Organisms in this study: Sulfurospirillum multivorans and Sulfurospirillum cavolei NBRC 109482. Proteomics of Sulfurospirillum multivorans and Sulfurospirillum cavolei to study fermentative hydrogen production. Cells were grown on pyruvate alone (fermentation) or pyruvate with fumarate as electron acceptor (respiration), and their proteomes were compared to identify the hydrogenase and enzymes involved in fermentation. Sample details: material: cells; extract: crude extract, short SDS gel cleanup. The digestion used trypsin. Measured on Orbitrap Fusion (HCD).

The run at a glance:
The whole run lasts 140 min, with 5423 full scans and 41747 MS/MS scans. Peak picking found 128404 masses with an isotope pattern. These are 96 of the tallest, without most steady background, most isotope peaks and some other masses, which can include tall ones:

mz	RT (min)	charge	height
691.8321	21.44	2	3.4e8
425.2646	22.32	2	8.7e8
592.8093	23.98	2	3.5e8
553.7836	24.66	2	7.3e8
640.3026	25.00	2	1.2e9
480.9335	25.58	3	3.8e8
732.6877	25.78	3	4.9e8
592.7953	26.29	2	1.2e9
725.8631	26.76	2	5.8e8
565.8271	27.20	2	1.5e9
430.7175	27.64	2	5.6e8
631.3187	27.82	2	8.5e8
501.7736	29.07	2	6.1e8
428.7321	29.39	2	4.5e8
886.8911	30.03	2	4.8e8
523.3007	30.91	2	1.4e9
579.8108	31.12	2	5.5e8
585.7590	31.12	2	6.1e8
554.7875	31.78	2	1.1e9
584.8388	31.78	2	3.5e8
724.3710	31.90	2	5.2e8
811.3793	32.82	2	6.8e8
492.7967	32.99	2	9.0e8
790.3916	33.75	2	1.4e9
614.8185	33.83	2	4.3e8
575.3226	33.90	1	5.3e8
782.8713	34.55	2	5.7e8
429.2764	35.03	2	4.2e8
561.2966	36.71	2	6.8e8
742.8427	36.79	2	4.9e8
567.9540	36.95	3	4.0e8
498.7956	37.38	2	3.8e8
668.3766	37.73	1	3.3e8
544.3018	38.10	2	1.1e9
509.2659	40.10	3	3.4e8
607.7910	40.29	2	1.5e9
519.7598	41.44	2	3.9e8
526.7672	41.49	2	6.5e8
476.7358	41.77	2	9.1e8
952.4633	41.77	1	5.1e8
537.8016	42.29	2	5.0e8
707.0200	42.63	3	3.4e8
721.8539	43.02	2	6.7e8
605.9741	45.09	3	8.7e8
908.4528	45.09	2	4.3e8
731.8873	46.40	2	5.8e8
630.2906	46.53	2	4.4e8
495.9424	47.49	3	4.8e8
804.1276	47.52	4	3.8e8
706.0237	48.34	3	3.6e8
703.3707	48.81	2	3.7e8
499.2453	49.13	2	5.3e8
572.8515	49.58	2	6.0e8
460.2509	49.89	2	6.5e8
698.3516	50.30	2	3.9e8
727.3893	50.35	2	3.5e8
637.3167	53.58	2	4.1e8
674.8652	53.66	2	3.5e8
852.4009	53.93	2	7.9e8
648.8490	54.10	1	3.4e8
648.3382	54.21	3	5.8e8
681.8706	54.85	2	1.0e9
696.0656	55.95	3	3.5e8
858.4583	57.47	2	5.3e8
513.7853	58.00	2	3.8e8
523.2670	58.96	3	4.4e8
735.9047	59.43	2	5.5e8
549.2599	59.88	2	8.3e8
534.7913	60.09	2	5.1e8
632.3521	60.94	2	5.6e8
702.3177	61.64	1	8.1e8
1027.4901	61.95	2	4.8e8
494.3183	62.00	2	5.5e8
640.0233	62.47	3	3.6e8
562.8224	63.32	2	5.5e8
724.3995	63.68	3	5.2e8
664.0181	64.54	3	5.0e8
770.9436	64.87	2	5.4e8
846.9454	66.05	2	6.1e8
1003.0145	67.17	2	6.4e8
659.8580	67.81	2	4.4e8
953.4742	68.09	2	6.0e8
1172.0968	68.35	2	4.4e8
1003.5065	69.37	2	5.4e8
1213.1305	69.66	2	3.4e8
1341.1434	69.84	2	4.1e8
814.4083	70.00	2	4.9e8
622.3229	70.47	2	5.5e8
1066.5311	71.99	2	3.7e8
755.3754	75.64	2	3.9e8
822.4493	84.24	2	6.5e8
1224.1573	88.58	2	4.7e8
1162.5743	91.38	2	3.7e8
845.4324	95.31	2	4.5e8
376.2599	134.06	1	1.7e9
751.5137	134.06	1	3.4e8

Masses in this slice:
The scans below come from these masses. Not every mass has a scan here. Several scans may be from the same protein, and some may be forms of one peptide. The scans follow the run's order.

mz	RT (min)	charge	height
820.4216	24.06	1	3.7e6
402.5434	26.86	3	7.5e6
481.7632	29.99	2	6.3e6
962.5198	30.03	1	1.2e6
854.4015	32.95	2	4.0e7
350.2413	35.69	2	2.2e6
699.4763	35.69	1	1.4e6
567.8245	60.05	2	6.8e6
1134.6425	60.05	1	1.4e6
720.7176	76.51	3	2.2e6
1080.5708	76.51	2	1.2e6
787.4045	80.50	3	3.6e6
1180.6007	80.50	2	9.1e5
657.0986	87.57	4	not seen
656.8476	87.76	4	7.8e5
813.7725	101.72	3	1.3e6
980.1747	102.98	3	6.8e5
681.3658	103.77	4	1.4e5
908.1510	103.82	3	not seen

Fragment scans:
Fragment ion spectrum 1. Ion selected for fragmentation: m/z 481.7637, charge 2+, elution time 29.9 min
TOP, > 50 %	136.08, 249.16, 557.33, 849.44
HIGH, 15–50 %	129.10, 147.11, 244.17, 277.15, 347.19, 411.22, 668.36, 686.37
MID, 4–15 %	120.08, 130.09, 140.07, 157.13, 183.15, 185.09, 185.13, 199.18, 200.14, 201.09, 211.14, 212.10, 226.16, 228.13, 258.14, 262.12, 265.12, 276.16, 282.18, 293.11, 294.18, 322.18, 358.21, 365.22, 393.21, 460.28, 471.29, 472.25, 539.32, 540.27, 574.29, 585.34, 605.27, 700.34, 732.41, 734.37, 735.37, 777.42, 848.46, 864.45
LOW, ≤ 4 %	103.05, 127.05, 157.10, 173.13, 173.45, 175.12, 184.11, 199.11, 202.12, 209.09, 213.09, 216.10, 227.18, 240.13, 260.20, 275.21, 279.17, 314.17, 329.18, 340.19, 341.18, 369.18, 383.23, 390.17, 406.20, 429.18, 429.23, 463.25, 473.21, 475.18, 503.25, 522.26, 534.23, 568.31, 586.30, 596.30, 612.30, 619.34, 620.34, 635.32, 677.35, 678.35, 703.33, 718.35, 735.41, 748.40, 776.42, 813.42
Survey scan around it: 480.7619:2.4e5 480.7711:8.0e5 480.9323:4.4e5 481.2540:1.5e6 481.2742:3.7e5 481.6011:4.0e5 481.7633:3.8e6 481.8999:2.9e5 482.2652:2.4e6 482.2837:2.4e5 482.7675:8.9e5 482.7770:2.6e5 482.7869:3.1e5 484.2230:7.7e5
Sequences that fit:
  IYEPIAEK | 99%
Source protein: NiFe hydrogenase metallocenter assembly protein HypD (hypD, A0AA86AL46)
Assignments: {"147.11": "y1", "276.16": "y2", "347.19": "y3", "460.28": "y4", "557.33": "y5", "279.17": "y5(2+)", "686.37": "y6", "849.44": "y7", "277.15": "b2", "406.20": "b3", "503.25": "b4", "129.10": "y1-H2O", "130.09": "y1-NH3", "258.14": "y2-H2O", "329.18": "y3-H2O", "539.32": "y5-H2O", "668.36": "y6-H2O", "249.16": "a2", "157.13": "internal IA-CO", "183.15": "internal PI-CO", "185.13": "internal IA", "201.09": "internal AE", "211.14": "internal PI", "265.12": "internal YE-CO", "282.18": "internal PIA", "293.11": "internal YE", "314.17": "internal IAE", "322.18": "internal EPI-H2O", "340.19": "internal EPI", "390.17": "internal YEP", "411.22": "internal EPIA", "136.08": "Imm-Y"}

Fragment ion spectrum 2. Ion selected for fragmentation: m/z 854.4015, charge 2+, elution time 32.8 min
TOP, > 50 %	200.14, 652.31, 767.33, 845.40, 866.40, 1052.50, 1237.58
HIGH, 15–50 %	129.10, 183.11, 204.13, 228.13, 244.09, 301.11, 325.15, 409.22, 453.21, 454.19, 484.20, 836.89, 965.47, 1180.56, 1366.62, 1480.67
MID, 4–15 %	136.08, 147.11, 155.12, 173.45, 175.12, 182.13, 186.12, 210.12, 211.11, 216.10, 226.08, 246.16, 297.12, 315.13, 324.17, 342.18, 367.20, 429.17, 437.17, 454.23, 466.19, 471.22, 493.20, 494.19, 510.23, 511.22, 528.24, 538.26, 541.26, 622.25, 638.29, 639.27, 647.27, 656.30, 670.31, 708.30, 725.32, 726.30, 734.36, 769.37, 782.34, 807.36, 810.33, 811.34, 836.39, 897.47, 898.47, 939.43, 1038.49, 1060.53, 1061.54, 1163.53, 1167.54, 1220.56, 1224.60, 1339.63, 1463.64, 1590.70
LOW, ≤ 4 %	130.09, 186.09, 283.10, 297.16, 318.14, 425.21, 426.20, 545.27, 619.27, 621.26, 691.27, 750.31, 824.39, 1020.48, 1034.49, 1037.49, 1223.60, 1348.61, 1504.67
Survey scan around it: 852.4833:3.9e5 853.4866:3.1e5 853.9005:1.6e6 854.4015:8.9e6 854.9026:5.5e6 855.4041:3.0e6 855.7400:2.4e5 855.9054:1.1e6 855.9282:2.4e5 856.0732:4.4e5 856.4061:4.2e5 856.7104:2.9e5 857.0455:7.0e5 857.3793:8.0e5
Sequences that fit:
  QVNEGQSVVDNEYAR | 99%
Source protein: NiFe hydrogenase metallocenter assembly protein HypD (hypD, A0AA86AL46)
Assignments: {"175.12": "y1", "246.16": "y2", "409.22": "y3", "538.26": "y4", "652.31": "y5", "767.33": "y6", "866.40": "y7", "965.47": "y8", "1052.50": "y9", "1180.56": "y10", "1237.58": "y11", "1366.62": "y12", "1480.67": "y13", "228.13": "b2", "342.18": "b3", "471.22": "b4", "528.24": "b5", "656.30": "b6", "750.31": "y6-NH3", "1034.49": "y9-H2O", "1163.53": "y10-NH3", "1220.56": "y11-NH3", "1348.61": "y12-H2O", "1463.64": "y13-NH3", "210.12": "b2-H2O", "211.11": "b2-NH3", "324.17": "b3-H2O", "325.15": "b3-NH3", "453.21": "b4-H2O", "454.19": "b4-NH3", "510.23": "b5-H2O", "511.22": "b5-NH3", "638.29": "b6-H2O", "639.27": "b6-NH3", "725.32": "b7-H2O", "726.30": "b7-NH3", "824.39": "b8-H2O", "1038.49": "b10-H2O", "200.14": "a2", "845.40": "precursor-H2O(2+)", "186.09": "internal GQ", "216.10": "internal QS", "226.08": "internal NE-H2O", "244.09": "internal NE", "283.10": "internal NEG-H2O", "297.12": "internal EGQ-H2O", "301.11": "internal NEG", "315.13": "internal EGQ", "429.17": "internal NEGQ", "136.08": "Imm-Y"}

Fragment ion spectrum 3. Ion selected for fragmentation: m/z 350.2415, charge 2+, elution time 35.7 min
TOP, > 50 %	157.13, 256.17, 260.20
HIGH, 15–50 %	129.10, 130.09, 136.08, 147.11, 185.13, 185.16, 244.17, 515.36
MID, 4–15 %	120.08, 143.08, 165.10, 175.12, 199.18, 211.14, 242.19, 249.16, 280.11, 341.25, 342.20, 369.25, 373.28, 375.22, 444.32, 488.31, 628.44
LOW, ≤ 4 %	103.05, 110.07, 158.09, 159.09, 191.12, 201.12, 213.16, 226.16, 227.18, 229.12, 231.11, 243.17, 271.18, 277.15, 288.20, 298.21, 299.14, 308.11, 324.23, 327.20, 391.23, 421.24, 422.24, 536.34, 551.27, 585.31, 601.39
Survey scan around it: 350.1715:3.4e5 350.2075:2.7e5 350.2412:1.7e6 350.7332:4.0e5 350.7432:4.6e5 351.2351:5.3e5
Sequences that fit:
  ALAALIK | 98%
Source protein: NiFe hydrogenase metallocenter assembly protein HypD (hypD, A0AA86AL46)
Assignments: {"147.11": "y1", "260.20": "y2", "373.28": "y3", "444.32": "y4", "515.36": "y5", "628.44": "y6", "185.13": "b2", "256.17": "b3", "327.20": "b4", "129.10": "y1-H2O", "130.09": "y1-NH3", "242.19": "y2-H2O", "243.17": "y2-NH3", "157.13": "a2", "143.08": "internal AA", "199.18": "internal LI-CO", "227.18": "internal LI", "298.21": "internal ALI", "369.25": "internal LAAL"}

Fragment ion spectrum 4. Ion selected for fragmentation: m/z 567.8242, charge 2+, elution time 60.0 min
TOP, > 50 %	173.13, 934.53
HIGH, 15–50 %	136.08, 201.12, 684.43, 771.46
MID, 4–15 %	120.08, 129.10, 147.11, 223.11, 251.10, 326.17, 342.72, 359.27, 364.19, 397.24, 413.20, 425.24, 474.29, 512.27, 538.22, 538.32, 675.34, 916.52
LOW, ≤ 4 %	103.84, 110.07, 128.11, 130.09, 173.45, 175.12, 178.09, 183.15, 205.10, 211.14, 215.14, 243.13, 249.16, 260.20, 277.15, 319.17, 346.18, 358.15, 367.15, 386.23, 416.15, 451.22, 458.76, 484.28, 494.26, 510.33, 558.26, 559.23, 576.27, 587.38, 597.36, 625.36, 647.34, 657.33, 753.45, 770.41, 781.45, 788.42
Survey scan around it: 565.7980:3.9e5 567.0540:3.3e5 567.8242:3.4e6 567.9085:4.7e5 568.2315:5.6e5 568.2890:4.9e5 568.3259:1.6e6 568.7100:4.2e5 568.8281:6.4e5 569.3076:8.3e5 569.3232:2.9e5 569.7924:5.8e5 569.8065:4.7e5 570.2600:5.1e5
Sequences that fit:
  SLYSPLDVIK | 99%
Source protein: NiFe hydrogenase metallocenter assembly protein HypD (hypD, A0AA86AL46)
Assignments: {"147.11": "y1", "260.20": "y2", "359.27": "y3", "474.29": "y4", "587.38": "y5", "684.43": "y6", "342.72": "y6(2+)", "771.46": "y7", "386.23": "y7(2+)", "934.53": "y8", "201.12": "b2", "364.19": "b3", "451.22": "b4", "129.10": "y1-H2O", "130.09": "y1-NH3", "753.45": "y7-H2O", "916.52": "y8-H2O", "458.76": "y8-H2O(2+)", "346.18": "b3-H2O", "173.13": "a2", "183.15": "internal PL-CO", "211.14": "internal PL", "223.11": "internal YS-CO", "249.16": "internal LY-CO", "251.10": "internal YS", "277.15": "internal LY", "326.17": "internal PLD", "413.20": "internal SPLD", "425.24": "internal PLDV", "538.32": "internal PLDVI", "136.08": "Imm-Y"}

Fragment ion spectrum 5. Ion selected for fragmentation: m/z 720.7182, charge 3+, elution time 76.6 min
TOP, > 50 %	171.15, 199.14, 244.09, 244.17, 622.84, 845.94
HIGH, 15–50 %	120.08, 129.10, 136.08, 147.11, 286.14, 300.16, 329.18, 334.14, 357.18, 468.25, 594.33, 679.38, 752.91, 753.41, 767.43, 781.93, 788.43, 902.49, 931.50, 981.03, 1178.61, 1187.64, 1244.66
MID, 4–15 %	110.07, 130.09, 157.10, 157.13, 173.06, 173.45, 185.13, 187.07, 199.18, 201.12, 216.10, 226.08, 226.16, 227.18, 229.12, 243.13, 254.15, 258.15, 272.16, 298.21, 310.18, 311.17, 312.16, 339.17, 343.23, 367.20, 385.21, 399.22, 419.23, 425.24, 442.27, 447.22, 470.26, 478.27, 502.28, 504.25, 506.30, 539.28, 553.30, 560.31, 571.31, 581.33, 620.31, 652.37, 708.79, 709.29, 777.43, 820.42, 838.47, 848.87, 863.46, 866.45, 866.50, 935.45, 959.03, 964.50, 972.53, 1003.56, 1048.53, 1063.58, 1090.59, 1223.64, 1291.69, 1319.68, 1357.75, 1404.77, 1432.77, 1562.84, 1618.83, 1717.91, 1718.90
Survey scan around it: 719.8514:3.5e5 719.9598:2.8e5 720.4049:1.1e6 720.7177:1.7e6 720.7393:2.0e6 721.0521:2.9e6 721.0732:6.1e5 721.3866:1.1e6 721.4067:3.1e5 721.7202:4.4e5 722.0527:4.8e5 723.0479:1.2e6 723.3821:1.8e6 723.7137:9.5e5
Sequences that fit:
  GDALIDAFLGPSHVSVITGYK | 99%
Source protein: NiFe hydrogenase metallocenter assembly protein HypD (hypD, A0AA86AL46)
Assignments: {"147.11": "y1", "310.18": "y2", "367.20": "y3", "468.25": "y4", "581.33": "y5", "767.43": "y7", "866.50": "y8", "1003.56": "y9", "502.28": "y9(2+)", "1090.59": "y10", "1187.64": "y11", "594.33": "y11(2+)", "1244.66": "y12", "622.84": "y12(2+)", "1357.75": "y13", "679.38": "y13(2+)", "752.91": "y14(2+)", "788.43": "y15(2+)", "845.94": "y16(2+)", "902.49": "y17(2+)", "959.03": "y18(2+)", "173.06": "b2", "244.09": "b3", "357.18": "b4", "470.26": "b5", "129.10": "y1-H2O", "130.09": "y1-NH3", "425.24": "y8-NH3(2+)", "226.08": "b3-H2O", "339.17": "b4-H2O", "216.10": "a3", "329.18": "a4", "442.27": "a5", "157.13": "internal AL-CO", "185.13": "internal AL", "187.07": "internal DA", "199.18": "internal LI-CO", "201.12": "internal ID-CO", "227.18": "internal LI", "229.12": "internal ID", "254.15": "internal ITG-H2O", "272.16": "internal ITG", "300.16": "internal DAL", "334.14": "internal DAF", "447.22": "internal IDAF", "110.07": "Imm-H", "120.08": "Imm-F", "136.08": "Imm-Y", "753.41": "y14(2+) iso1"}
Probably mixed in: VVVGELGTLIDSINKDYVPK, charge 3, m/z 720.40; its peaks: b2 199.14, y2 244.17, b3 298.21, y3 343.23, y4 506.30, y7 863.46, y9 1063.58, y10 1178.61, y11 1291.69, y12 1404.77, y14 1562.84

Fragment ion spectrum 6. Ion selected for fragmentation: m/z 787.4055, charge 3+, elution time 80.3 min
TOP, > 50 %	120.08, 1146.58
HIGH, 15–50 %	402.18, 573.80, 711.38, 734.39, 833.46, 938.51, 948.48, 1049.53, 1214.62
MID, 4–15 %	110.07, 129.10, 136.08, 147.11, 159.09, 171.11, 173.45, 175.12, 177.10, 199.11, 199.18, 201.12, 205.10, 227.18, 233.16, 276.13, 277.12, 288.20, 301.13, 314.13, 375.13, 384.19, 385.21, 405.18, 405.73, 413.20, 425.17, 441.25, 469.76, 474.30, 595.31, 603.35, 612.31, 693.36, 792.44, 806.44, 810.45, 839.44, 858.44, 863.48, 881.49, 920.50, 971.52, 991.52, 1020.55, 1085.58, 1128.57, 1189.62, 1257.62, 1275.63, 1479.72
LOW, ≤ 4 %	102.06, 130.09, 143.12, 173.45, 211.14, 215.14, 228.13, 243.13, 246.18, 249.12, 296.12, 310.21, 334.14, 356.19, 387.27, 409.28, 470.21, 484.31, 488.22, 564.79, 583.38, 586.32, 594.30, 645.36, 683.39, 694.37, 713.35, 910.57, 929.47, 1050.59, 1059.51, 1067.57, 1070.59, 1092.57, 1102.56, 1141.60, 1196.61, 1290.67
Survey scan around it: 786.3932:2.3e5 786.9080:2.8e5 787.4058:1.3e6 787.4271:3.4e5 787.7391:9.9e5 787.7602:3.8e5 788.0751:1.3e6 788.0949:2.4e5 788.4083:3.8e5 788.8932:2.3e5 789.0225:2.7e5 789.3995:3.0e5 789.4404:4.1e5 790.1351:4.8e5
Sequences that fit:
  YHTPIVVAGFEPTDVMESVLR | 98%
Source protein: NiFe hydrogenase metallocenter assembly protein HypD (hypD, A0AA86AL46)
Assignments: {"175.12": "y1", "288.20": "y2", "387.27": "y3", "474.30": "y4", "603.35": "y5", "734.39": "y6", "833.46": "y7", "948.48": "y8", "1049.53": "y9", "1146.58": "y10", "573.80": "y10(2+)", "1275.63": "y11", "1479.72": "y13", "301.13": "b2", "402.18": "b3", "612.31": "b5", "711.38": "b6", "356.19": "b6(2+)", "810.45": "b7", "405.73": "b7(2+)", "881.49": "b8", "441.25": "b8(2+)", "938.51": "b9", "469.76": "b9(2+)", "1085.58": "b10", "1214.62": "b11", "586.32": "y5-NH3", "1128.57": "y10-H2O", "564.79": "y10-H2O(2+)", "1257.62": "y11-H2O", "594.30": "b5-H2O", "792.44": "b7-H2O", "863.48": "b8-H2O", "920.50": "b9-H2O", "1067.57": "b10-H2O", "1196.61": "b11-H2O", "683.39": "a6", "143.12": "internal VA-CO", "171.11": "internal VA", "177.10": "internal GF-CO", "199.11": "internal TP", "205.10": "internal GF", "211.14": "internal PI", "228.13": "internal VAG", "249.12": "internal FE-CO", "276.13": "internal AGF", "277.12": "internal FE", "296.12": "internal PTD-H2O", "310.21": "internal PIV", "314.13": "internal PTD", "334.14": "internal GFE", "405.18": "internal AGFE", "409.28": "internal PIVV", "413.20": "internal PTDV", "102.06": "Imm-E", "110.07": "Imm-H", "120.08": "Imm-F", "136.08": "Imm-Y"}

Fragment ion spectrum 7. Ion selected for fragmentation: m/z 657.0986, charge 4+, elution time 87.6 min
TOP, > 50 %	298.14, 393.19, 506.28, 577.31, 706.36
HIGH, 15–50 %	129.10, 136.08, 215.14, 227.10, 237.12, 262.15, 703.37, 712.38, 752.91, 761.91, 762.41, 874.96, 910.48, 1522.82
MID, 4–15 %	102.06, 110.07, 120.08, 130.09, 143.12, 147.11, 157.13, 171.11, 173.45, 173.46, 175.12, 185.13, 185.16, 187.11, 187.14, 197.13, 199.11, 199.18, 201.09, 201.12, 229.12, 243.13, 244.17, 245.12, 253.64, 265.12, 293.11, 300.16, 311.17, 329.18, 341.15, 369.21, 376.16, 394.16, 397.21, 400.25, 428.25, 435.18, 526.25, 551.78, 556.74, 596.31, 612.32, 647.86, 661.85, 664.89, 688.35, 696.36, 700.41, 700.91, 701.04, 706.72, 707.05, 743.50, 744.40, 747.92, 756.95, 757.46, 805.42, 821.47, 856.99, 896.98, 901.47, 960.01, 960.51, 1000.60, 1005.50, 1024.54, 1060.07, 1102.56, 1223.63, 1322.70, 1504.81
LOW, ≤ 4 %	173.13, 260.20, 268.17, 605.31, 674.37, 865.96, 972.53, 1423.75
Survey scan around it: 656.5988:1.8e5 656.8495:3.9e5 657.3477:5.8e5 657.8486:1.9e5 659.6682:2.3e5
Sequences that fit:
  LTNVFFHINHVTVPEAVEAIMSR via the M+1 peak | 99%
Source protein: NiFe hydrogenase metallocenter assembly protein HypD (hypD, A0AA86AL46)
Assignments: {"175.12": "y1", "262.15": "y2", "393.19": "y3", "506.28": "y4", "253.64": "y4(2+)", "577.31": "y5", "706.36": "y6", "805.42": "y7", "1005.50": "y9", "1102.56": "y10", "551.78": "y10(2+)", "215.14": "b2", "329.18": "b3", "428.25": "b4", "972.53": "b8", "1223.63": "b10", "612.32": "b10(2+)", "1322.70": "b11", "661.85": "b11(2+)", "1423.75": "b12", "712.38": "b12(2+)", "1522.82": "b13", "761.91": "b13(2+)", "874.96": "b15(2+)", "910.48": "b16(2+)", "960.01": "b17(2+)", "1024.54": "b18(2+)", "245.12": "y2-NH3", "376.16": "y3-NH3", "688.35": "y6-H2O", "197.13": "b2-H2O", "311.17": "b3-H2O", "703.37": "b12-H2O(2+)", "1504.81": "b13-H2O", "752.91": "b13-H2O(2+)", "865.96": "b15-H2O(2+)", "901.47": "b16-H2O(2+)", "187.14": "a2", "400.25": "a4", "143.12": "internal AV-CO", "157.13": "internal AI-CO", "171.11": "internal AV", "173.13": "internal VT-CO", "185.13": "internal AI", "199.11": "internal PE-CO", "201.09": "internal EA", "201.12": "internal VT", "227.10": "internal PE", "229.12": "internal VE", "298.14": "internal PEA", "300.16": "internal EAV", "397.21": "internal VPEA", "526.25": "internal PEAVE", "102.06": "Imm-E", "110.07": "Imm-H", "120.08": "Imm-F", "762.41": "b13(2+) iso1", "960.51": "b17(2+) iso1"}

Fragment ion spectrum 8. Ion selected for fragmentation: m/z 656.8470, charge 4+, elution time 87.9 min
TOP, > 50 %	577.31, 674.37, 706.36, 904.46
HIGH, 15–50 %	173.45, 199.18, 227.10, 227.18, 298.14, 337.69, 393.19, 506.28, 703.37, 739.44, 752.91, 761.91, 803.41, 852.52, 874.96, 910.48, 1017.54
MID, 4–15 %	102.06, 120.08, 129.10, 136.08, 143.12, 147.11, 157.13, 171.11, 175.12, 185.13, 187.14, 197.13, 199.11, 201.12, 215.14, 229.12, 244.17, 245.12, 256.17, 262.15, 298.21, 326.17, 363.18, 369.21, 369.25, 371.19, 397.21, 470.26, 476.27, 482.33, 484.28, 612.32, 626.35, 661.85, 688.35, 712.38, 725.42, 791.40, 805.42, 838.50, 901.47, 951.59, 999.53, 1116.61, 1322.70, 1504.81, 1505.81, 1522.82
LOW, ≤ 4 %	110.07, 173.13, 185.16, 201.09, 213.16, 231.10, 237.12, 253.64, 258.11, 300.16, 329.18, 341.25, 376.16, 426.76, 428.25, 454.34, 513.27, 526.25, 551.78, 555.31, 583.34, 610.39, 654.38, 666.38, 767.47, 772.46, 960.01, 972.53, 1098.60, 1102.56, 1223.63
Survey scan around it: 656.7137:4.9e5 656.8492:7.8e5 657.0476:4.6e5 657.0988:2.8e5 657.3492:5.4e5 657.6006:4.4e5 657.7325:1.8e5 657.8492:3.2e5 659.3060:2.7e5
Sequences that fit:
  LTNVFFHINHVTVPEAVEAIMSR | 99%
Source protein: NiFe hydrogenase metallocenter assembly protein HypD (hypD, A0AA86AL46)
Assignments: {"175.12": "y1", "262.15": "y2", "393.19": "y3", "506.28": "y4", "253.64": "y4(2+)", "577.31": "y5", "706.36": "y6", "805.42": "y7", "1102.56": "y10", "551.78": "y10(2+)", "215.14": "b2", "329.18": "b3", "428.25": "b4", "972.53": "b8", "1223.63": "b10", "612.32": "b10(2+)", "1322.70": "b11", "661.85": "b11(2+)", "712.38": "b12(2+)", "1522.82": "b13", "761.91": "b13(2+)", "874.96": "b15(2+)", "910.48": "b16(2+)", "960.01": "b17(2+)", "245.12": "y2-NH3", "376.16": "y3-NH3", "688.35": "y6-H2O", "197.13": "b2-H2O", "703.37": "b12-H2O(2+)", "1504.81": "b13-H2O", "752.91": "b13-H2O(2+)", "901.47": "b16-H2O(2+)", "187.14": "a2", "143.12": "internal AV-CO", "157.13": "internal AI-CO", "171.11": "internal AV", "173.13": "internal VT-CO", "185.13": "internal AI", "199.11": "internal PE-CO", "201.09": "internal EA", "201.12": "internal VT", "227.10": "internal PE", "229.12": "internal VE", "298.14": "internal PEA", "300.16": "internal EAV", "326.17": "internal VPE", "371.19": "internal AVEA", "397.21": "internal VPEA", "526.25": "internal PEAVE", "102.06": "Imm-E", "110.07": "Imm-H", "120.08": "Imm-F", "1505.81": "b13-H2O iso1"}
Probably mixed in: LLAALGAELVLTEPTLGMR, charge 3, m/z 656.71; its peaks: b2 227.18, b3 298.21, y3 363.18, b4 369.25, y4 476.27, b5 482.33, b7 610.39, y6 674.37, b8 739.44, y7 803.41, b9 852.52, y8 904.46, b10 951.59, y9 1017.54, y10 1116.61

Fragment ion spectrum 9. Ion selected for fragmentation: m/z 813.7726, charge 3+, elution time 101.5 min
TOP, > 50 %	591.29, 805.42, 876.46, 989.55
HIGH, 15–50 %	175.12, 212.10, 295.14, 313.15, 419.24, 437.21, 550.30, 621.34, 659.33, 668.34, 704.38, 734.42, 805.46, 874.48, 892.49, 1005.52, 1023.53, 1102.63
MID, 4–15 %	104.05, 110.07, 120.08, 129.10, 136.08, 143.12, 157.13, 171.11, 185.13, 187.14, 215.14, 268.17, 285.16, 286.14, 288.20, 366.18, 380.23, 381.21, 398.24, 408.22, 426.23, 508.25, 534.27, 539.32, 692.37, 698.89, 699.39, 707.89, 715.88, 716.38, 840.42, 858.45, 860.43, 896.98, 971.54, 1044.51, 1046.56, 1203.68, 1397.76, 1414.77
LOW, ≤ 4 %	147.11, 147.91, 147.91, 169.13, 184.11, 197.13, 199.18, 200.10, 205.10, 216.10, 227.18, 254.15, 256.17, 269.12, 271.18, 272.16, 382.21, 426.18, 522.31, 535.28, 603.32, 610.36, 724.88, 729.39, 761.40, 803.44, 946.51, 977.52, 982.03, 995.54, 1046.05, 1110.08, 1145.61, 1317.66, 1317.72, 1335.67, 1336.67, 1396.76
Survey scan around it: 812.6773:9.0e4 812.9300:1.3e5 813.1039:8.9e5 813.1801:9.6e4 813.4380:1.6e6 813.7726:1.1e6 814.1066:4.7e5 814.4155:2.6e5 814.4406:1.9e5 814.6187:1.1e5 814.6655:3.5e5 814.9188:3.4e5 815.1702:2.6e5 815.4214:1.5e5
Sequences that fit:
  IDHAIALASMPNTILATLGDMIR via the M+2 peak | 99%
Source protein: NiFe hydrogenase metallocenter assembly protein HypD (hypD, A0AA86AL46)
Assignments: {"175.12": "y1", "288.20": "y2", "419.24": "y3", "534.27": "y4", "591.29": "y5", "704.38": "y6", "805.42": "y7", "876.46": "y8", "989.55": "y9", "1102.63": "y10", "1203.68": "y11", "1317.72": "y12", "1414.77": "y13", "707.89": "y13(2+)", "366.18": "b3", "437.21": "b4", "550.30": "b5", "621.34": "b6", "734.42": "b7", "805.46": "b8", "892.49": "b9", "1023.53": "b10", "1335.67": "b13", "668.34": "b13(2+)", "724.88": "b14(2+)", "271.18": "y2-NH3", "858.45": "y8-H2O", "971.54": "y9-H2O", "1396.76": "y13-H2O", "1397.76": "y13-NH3", "698.89": "y13-H2O(2+)", "603.32": "b6-H2O", "874.48": "b9-H2O", "1005.52": "b10-H2O", "1317.66": "b13-H2O", "659.33": "b13-H2O(2+)", "715.88": "b14-H2O(2+)", "522.31": "a5", "995.54": "a10", "143.12": "internal LG-CO", "157.13": "internal AI-CO", "171.11": "internal LG", "184.11": "internal PN-CO", "185.13": "internal AI", "187.14": "internal TI-CO", "197.13": "internal TI-H2O", "199.18": "internal IL-CO", "212.10": "internal PN", "215.14": "internal TI", "216.10": "internal NT", "227.18": "internal IL", "254.15": "internal LAS-H2O", "256.17": "internal AIA", "272.16": "internal LAS", "286.14": "internal LGD", "295.14": "internal PNT-H2O", "313.15": "internal PNT", "426.23": "internal PNTI", "539.32": "internal PNTIL", "610.36": "internal PNTILA", "104.05": "Imm-M", "110.07": "Imm-H", "699.39": "y13-H2O(2+) iso1", "716.38": "b14-H2O(2+) iso1", "1336.67": "b13 iso1"}

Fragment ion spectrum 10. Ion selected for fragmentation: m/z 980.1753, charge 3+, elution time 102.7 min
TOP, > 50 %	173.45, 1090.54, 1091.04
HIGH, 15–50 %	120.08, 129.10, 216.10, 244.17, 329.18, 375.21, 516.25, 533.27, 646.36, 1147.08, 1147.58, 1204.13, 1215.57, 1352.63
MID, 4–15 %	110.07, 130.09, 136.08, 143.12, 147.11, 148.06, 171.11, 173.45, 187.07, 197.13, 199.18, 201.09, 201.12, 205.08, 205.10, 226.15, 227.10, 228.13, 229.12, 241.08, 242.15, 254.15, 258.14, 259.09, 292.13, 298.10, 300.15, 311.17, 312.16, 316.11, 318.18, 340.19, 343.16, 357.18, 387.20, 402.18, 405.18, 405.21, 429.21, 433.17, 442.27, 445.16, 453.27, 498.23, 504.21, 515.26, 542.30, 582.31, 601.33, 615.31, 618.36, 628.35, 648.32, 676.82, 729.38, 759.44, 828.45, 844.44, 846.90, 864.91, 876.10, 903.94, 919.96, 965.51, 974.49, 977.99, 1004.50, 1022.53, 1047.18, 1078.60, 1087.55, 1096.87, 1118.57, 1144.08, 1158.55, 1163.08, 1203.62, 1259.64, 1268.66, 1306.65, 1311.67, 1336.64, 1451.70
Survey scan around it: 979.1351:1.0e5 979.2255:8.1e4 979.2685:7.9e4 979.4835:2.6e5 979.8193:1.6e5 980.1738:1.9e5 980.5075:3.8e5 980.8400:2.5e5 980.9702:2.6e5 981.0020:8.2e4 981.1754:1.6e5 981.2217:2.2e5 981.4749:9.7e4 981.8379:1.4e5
Sequences that fit:
  FGLSQILPELIEFVHGPGC[+57.0215]PVC[+57.0215]IMPK | 99%
Source protein: NiFe hydrogenase metallocenter assembly protein HypD (hypD, A0AA86AL46)
Assignments: {"147.11": "y1", "244.17": "y2", "375.21": "y3", "648.32": "y5", "844.44": "y7", "1158.55": "y10", "1215.57": "y11", "1352.63": "y12", "676.82": "y12(2+)", "1451.70": "y13", "1090.54": "y19(2+)", "1147.08": "y20(2+)", "1203.62": "y21(2+)", "205.10": "b2", "318.18": "b3", "405.21": "b4", "533.27": "b5", "646.36": "b6", "759.44": "b7", "129.10": "y1-H2O", "130.09": "y1-NH3", "226.15": "y2-H2O", "387.20": "b4-H2O", "515.26": "b5-H2O", "516.25": "b5-NH3", "628.35": "b6-H2O", "618.36": "a6", "258.14": "internal GLS", "311.17": "internal LSQ-H2O", "329.18": "internal LSQ", "340.19": "internal LPE", "442.27": "internal LSQI", "453.27": "internal ILPE", "582.31": "internal PELIE", "729.38": "internal PELIEF", "110.07": "Imm-H", "120.08": "Imm-F", "1091.04": "y19(2+) iso1", "1147.58": "y20(2+) iso1", "1204.13": "y21(2+) iso1"}

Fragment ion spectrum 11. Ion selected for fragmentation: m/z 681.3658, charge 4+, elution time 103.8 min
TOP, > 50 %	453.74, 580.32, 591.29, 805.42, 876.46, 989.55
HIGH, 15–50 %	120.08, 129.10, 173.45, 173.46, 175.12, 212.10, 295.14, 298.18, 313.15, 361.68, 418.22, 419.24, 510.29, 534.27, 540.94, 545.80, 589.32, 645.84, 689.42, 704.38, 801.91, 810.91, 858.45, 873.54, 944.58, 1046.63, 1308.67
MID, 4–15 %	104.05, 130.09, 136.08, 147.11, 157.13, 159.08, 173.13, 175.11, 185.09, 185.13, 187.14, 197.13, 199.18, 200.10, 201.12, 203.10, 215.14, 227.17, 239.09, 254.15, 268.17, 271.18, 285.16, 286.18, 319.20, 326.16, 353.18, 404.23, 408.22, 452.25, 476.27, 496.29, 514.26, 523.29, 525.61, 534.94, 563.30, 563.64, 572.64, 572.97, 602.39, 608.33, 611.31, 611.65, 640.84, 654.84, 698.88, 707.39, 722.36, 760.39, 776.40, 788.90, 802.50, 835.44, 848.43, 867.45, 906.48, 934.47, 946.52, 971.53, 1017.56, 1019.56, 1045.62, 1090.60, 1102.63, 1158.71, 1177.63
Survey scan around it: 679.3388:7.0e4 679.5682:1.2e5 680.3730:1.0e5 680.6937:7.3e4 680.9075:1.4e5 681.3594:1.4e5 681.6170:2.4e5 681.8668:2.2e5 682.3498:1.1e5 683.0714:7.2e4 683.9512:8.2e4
Sequences that fit:
  ERIDHAIALASMPNTILATLGDMIR | 99%
Source protein: NiFe hydrogenase metallocenter assembly protein HypD (hypD, A0AA86AL46)
Assignments: {"175.12": "y1", "419.24": "y3", "534.27": "y4", "591.29": "y5", "704.38": "y6", "805.42": "y7", "876.46": "y8", "989.55": "y9", "1102.63": "y10", "514.26": "b4", "326.16": "b5(2+)", "722.36": "b6", "361.68": "b6(2+)", "835.44": "b7", "418.22": "b7(2+)", "906.48": "b8", "453.74": "b8(2+)", "1019.56": "b9", "510.29": "b9(2+)", "1090.60": "b10", "545.80": "b10(2+)", "1177.63": "b11", "589.32": "b11(2+)", "1308.67": "b12", "654.84": "b12(2+)", "760.39": "b14(2+)", "810.91": "b15(2+)", "540.94": "b15(3+)", "867.45": "b16(2+)", "271.18": "y2-NH3", "858.45": "y8-H2O", "971.53": "y9-H2O", "698.88": "y13-H2O(2+)", "580.32": "b11-H2O(2+)", "645.84": "b12-H2O(2+)", "801.91": "b15-H2O(2+)", "157.13": "internal AI-CO", "159.08": "internal AS", "185.13": "internal AI", "187.14": "internal TI-CO", "197.13": "internal TI-H2O", "199.18": "internal IL-CO", "212.10": "internal PN", "215.14": "internal TI", "227.17": "internal IL", "268.17": "internal LAT-H2O", "286.18": "internal LAT", "295.14": "internal PNT-H2O", "313.15": "internal PNT", "104.05": "Imm-M"}
Probably mixed in: TTLTAAISAVLATK, charge 2, m/z 680.91; its peaks: y1 147.11, b2 203.10, y3 319.20, y6 602.39, y7 689.42, y8 802.50, y9 873.54, y10 944.58, y11 1045.62, y12 1158.71

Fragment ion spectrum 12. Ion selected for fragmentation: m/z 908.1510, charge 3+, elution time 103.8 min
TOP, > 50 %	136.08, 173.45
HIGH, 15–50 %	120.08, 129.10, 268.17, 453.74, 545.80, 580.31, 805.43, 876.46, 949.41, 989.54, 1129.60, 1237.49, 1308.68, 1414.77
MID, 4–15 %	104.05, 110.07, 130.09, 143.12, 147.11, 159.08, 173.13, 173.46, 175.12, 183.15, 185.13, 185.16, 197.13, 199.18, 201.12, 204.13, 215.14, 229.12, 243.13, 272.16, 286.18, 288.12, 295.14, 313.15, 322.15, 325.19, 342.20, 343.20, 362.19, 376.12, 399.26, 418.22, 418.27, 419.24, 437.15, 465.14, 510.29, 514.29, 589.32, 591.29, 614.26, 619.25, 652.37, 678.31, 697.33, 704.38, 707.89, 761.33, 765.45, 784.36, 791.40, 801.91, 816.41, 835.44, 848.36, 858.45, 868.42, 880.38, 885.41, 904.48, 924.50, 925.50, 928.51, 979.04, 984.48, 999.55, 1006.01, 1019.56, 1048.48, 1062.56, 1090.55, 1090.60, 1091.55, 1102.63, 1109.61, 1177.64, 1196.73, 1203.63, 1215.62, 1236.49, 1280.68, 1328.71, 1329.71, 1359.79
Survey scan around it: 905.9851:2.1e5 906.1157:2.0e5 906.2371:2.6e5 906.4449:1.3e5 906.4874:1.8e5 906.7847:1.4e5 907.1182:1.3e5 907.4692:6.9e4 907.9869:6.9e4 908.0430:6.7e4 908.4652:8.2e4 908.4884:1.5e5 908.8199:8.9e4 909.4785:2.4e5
Same neutral mass as scan 11, in a different charge state and at about the same time. Shared peaks include that scan's y1, y3, y5, y6, y7, y8, y9 and y10.
Sequences that fit:
  ERIDHAIALASMPNTILATLGDMIR | 99%
Source protein: NiFe hydrogenase metallocenter assembly protein HypD (hypD, A0AA86AL46)
Assignments: {"175.12": "y1", "419.24": "y3", "591.29": "y5", "704.38": "y6", "805.43": "y7", "876.46": "y8", "989.54": "y9", "1102.63": "y10", "1414.77": "y13", "707.89": "y13(2+)", "835.44": "b7", "418.22": "b7(2+)", "453.74": "b8(2+)", "1019.56": "b9", "510.29": "b9(2+)", "1090.60": "b10", "545.80": "b10(2+)", "1177.64": "b11", "589.32": "b11(2+)", "1308.68": "b12", "858.45": "y8-H2O", "580.31": "b11-H2O(2+)", "801.91": "b15-H2O(2+)", "1280.68": "a12", "268.17": "internal LAT-H2O", "272.16": "internal LAS", "286.18": "internal LAT", "295.14": "internal PNT-H2O", "313.15": "internal PNT", "343.20": "internal ALAS", "399.26": "internal TILA", "104.05": "Imm-M", "110.07": "Imm-H"}

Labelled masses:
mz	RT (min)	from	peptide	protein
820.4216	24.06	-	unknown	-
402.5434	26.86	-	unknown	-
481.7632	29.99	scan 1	IYEPIAEK	hypD
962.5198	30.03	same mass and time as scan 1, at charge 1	IYEPIAEK	hypD
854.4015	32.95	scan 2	QVNEGQSVVDNEYAR	hypD
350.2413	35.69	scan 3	ALAALIK	hypD
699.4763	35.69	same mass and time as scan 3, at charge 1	ALAALIK	hypD
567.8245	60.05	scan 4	SLYSPLDVIK	hypD
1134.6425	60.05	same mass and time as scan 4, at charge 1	SLYSPLDVIK	hypD
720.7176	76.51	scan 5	GDALIDAFLGPSHVSVITGYK	hypD
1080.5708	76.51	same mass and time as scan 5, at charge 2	GDALIDAFLGPSHVSVITGYK	hypD
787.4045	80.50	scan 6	YHTPIVVAGFEPTDVMESVLR	hypD
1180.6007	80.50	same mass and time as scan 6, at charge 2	YHTPIVVAGFEPTDVMESVLR	hypD
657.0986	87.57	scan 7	LTNVFFHINHVTVPEAVEAIMSR via the M+1 peak	hypD
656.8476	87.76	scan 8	LTNVFFHINHVTVPEAVEAIMSR	hypD
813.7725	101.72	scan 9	IDHAIALASMPNTILATLGDMIR via the M+2 peak	hypD
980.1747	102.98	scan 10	FGLSQILPELIEFVHGPGC[+57.0215]PVC[+57.0215]IMPK	hypD
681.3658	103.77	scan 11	ERIDHAIALASMPNTILATLGDMIR	hypD
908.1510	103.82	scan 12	ERIDHAIALASMPNTILATLGDMIR	hypD

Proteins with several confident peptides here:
- Scans 1, 2, 3, 4, 5, 6, 7, 8, 9, 10, 11 and 12: 10 peptides of NiFe hydrogenase metallocenter assembly protein HypD (hypD, A0AA86AL46). These scans cover residues 18-24, 47-97, 117-126, 162-234 and 238-252 of its 374 residues.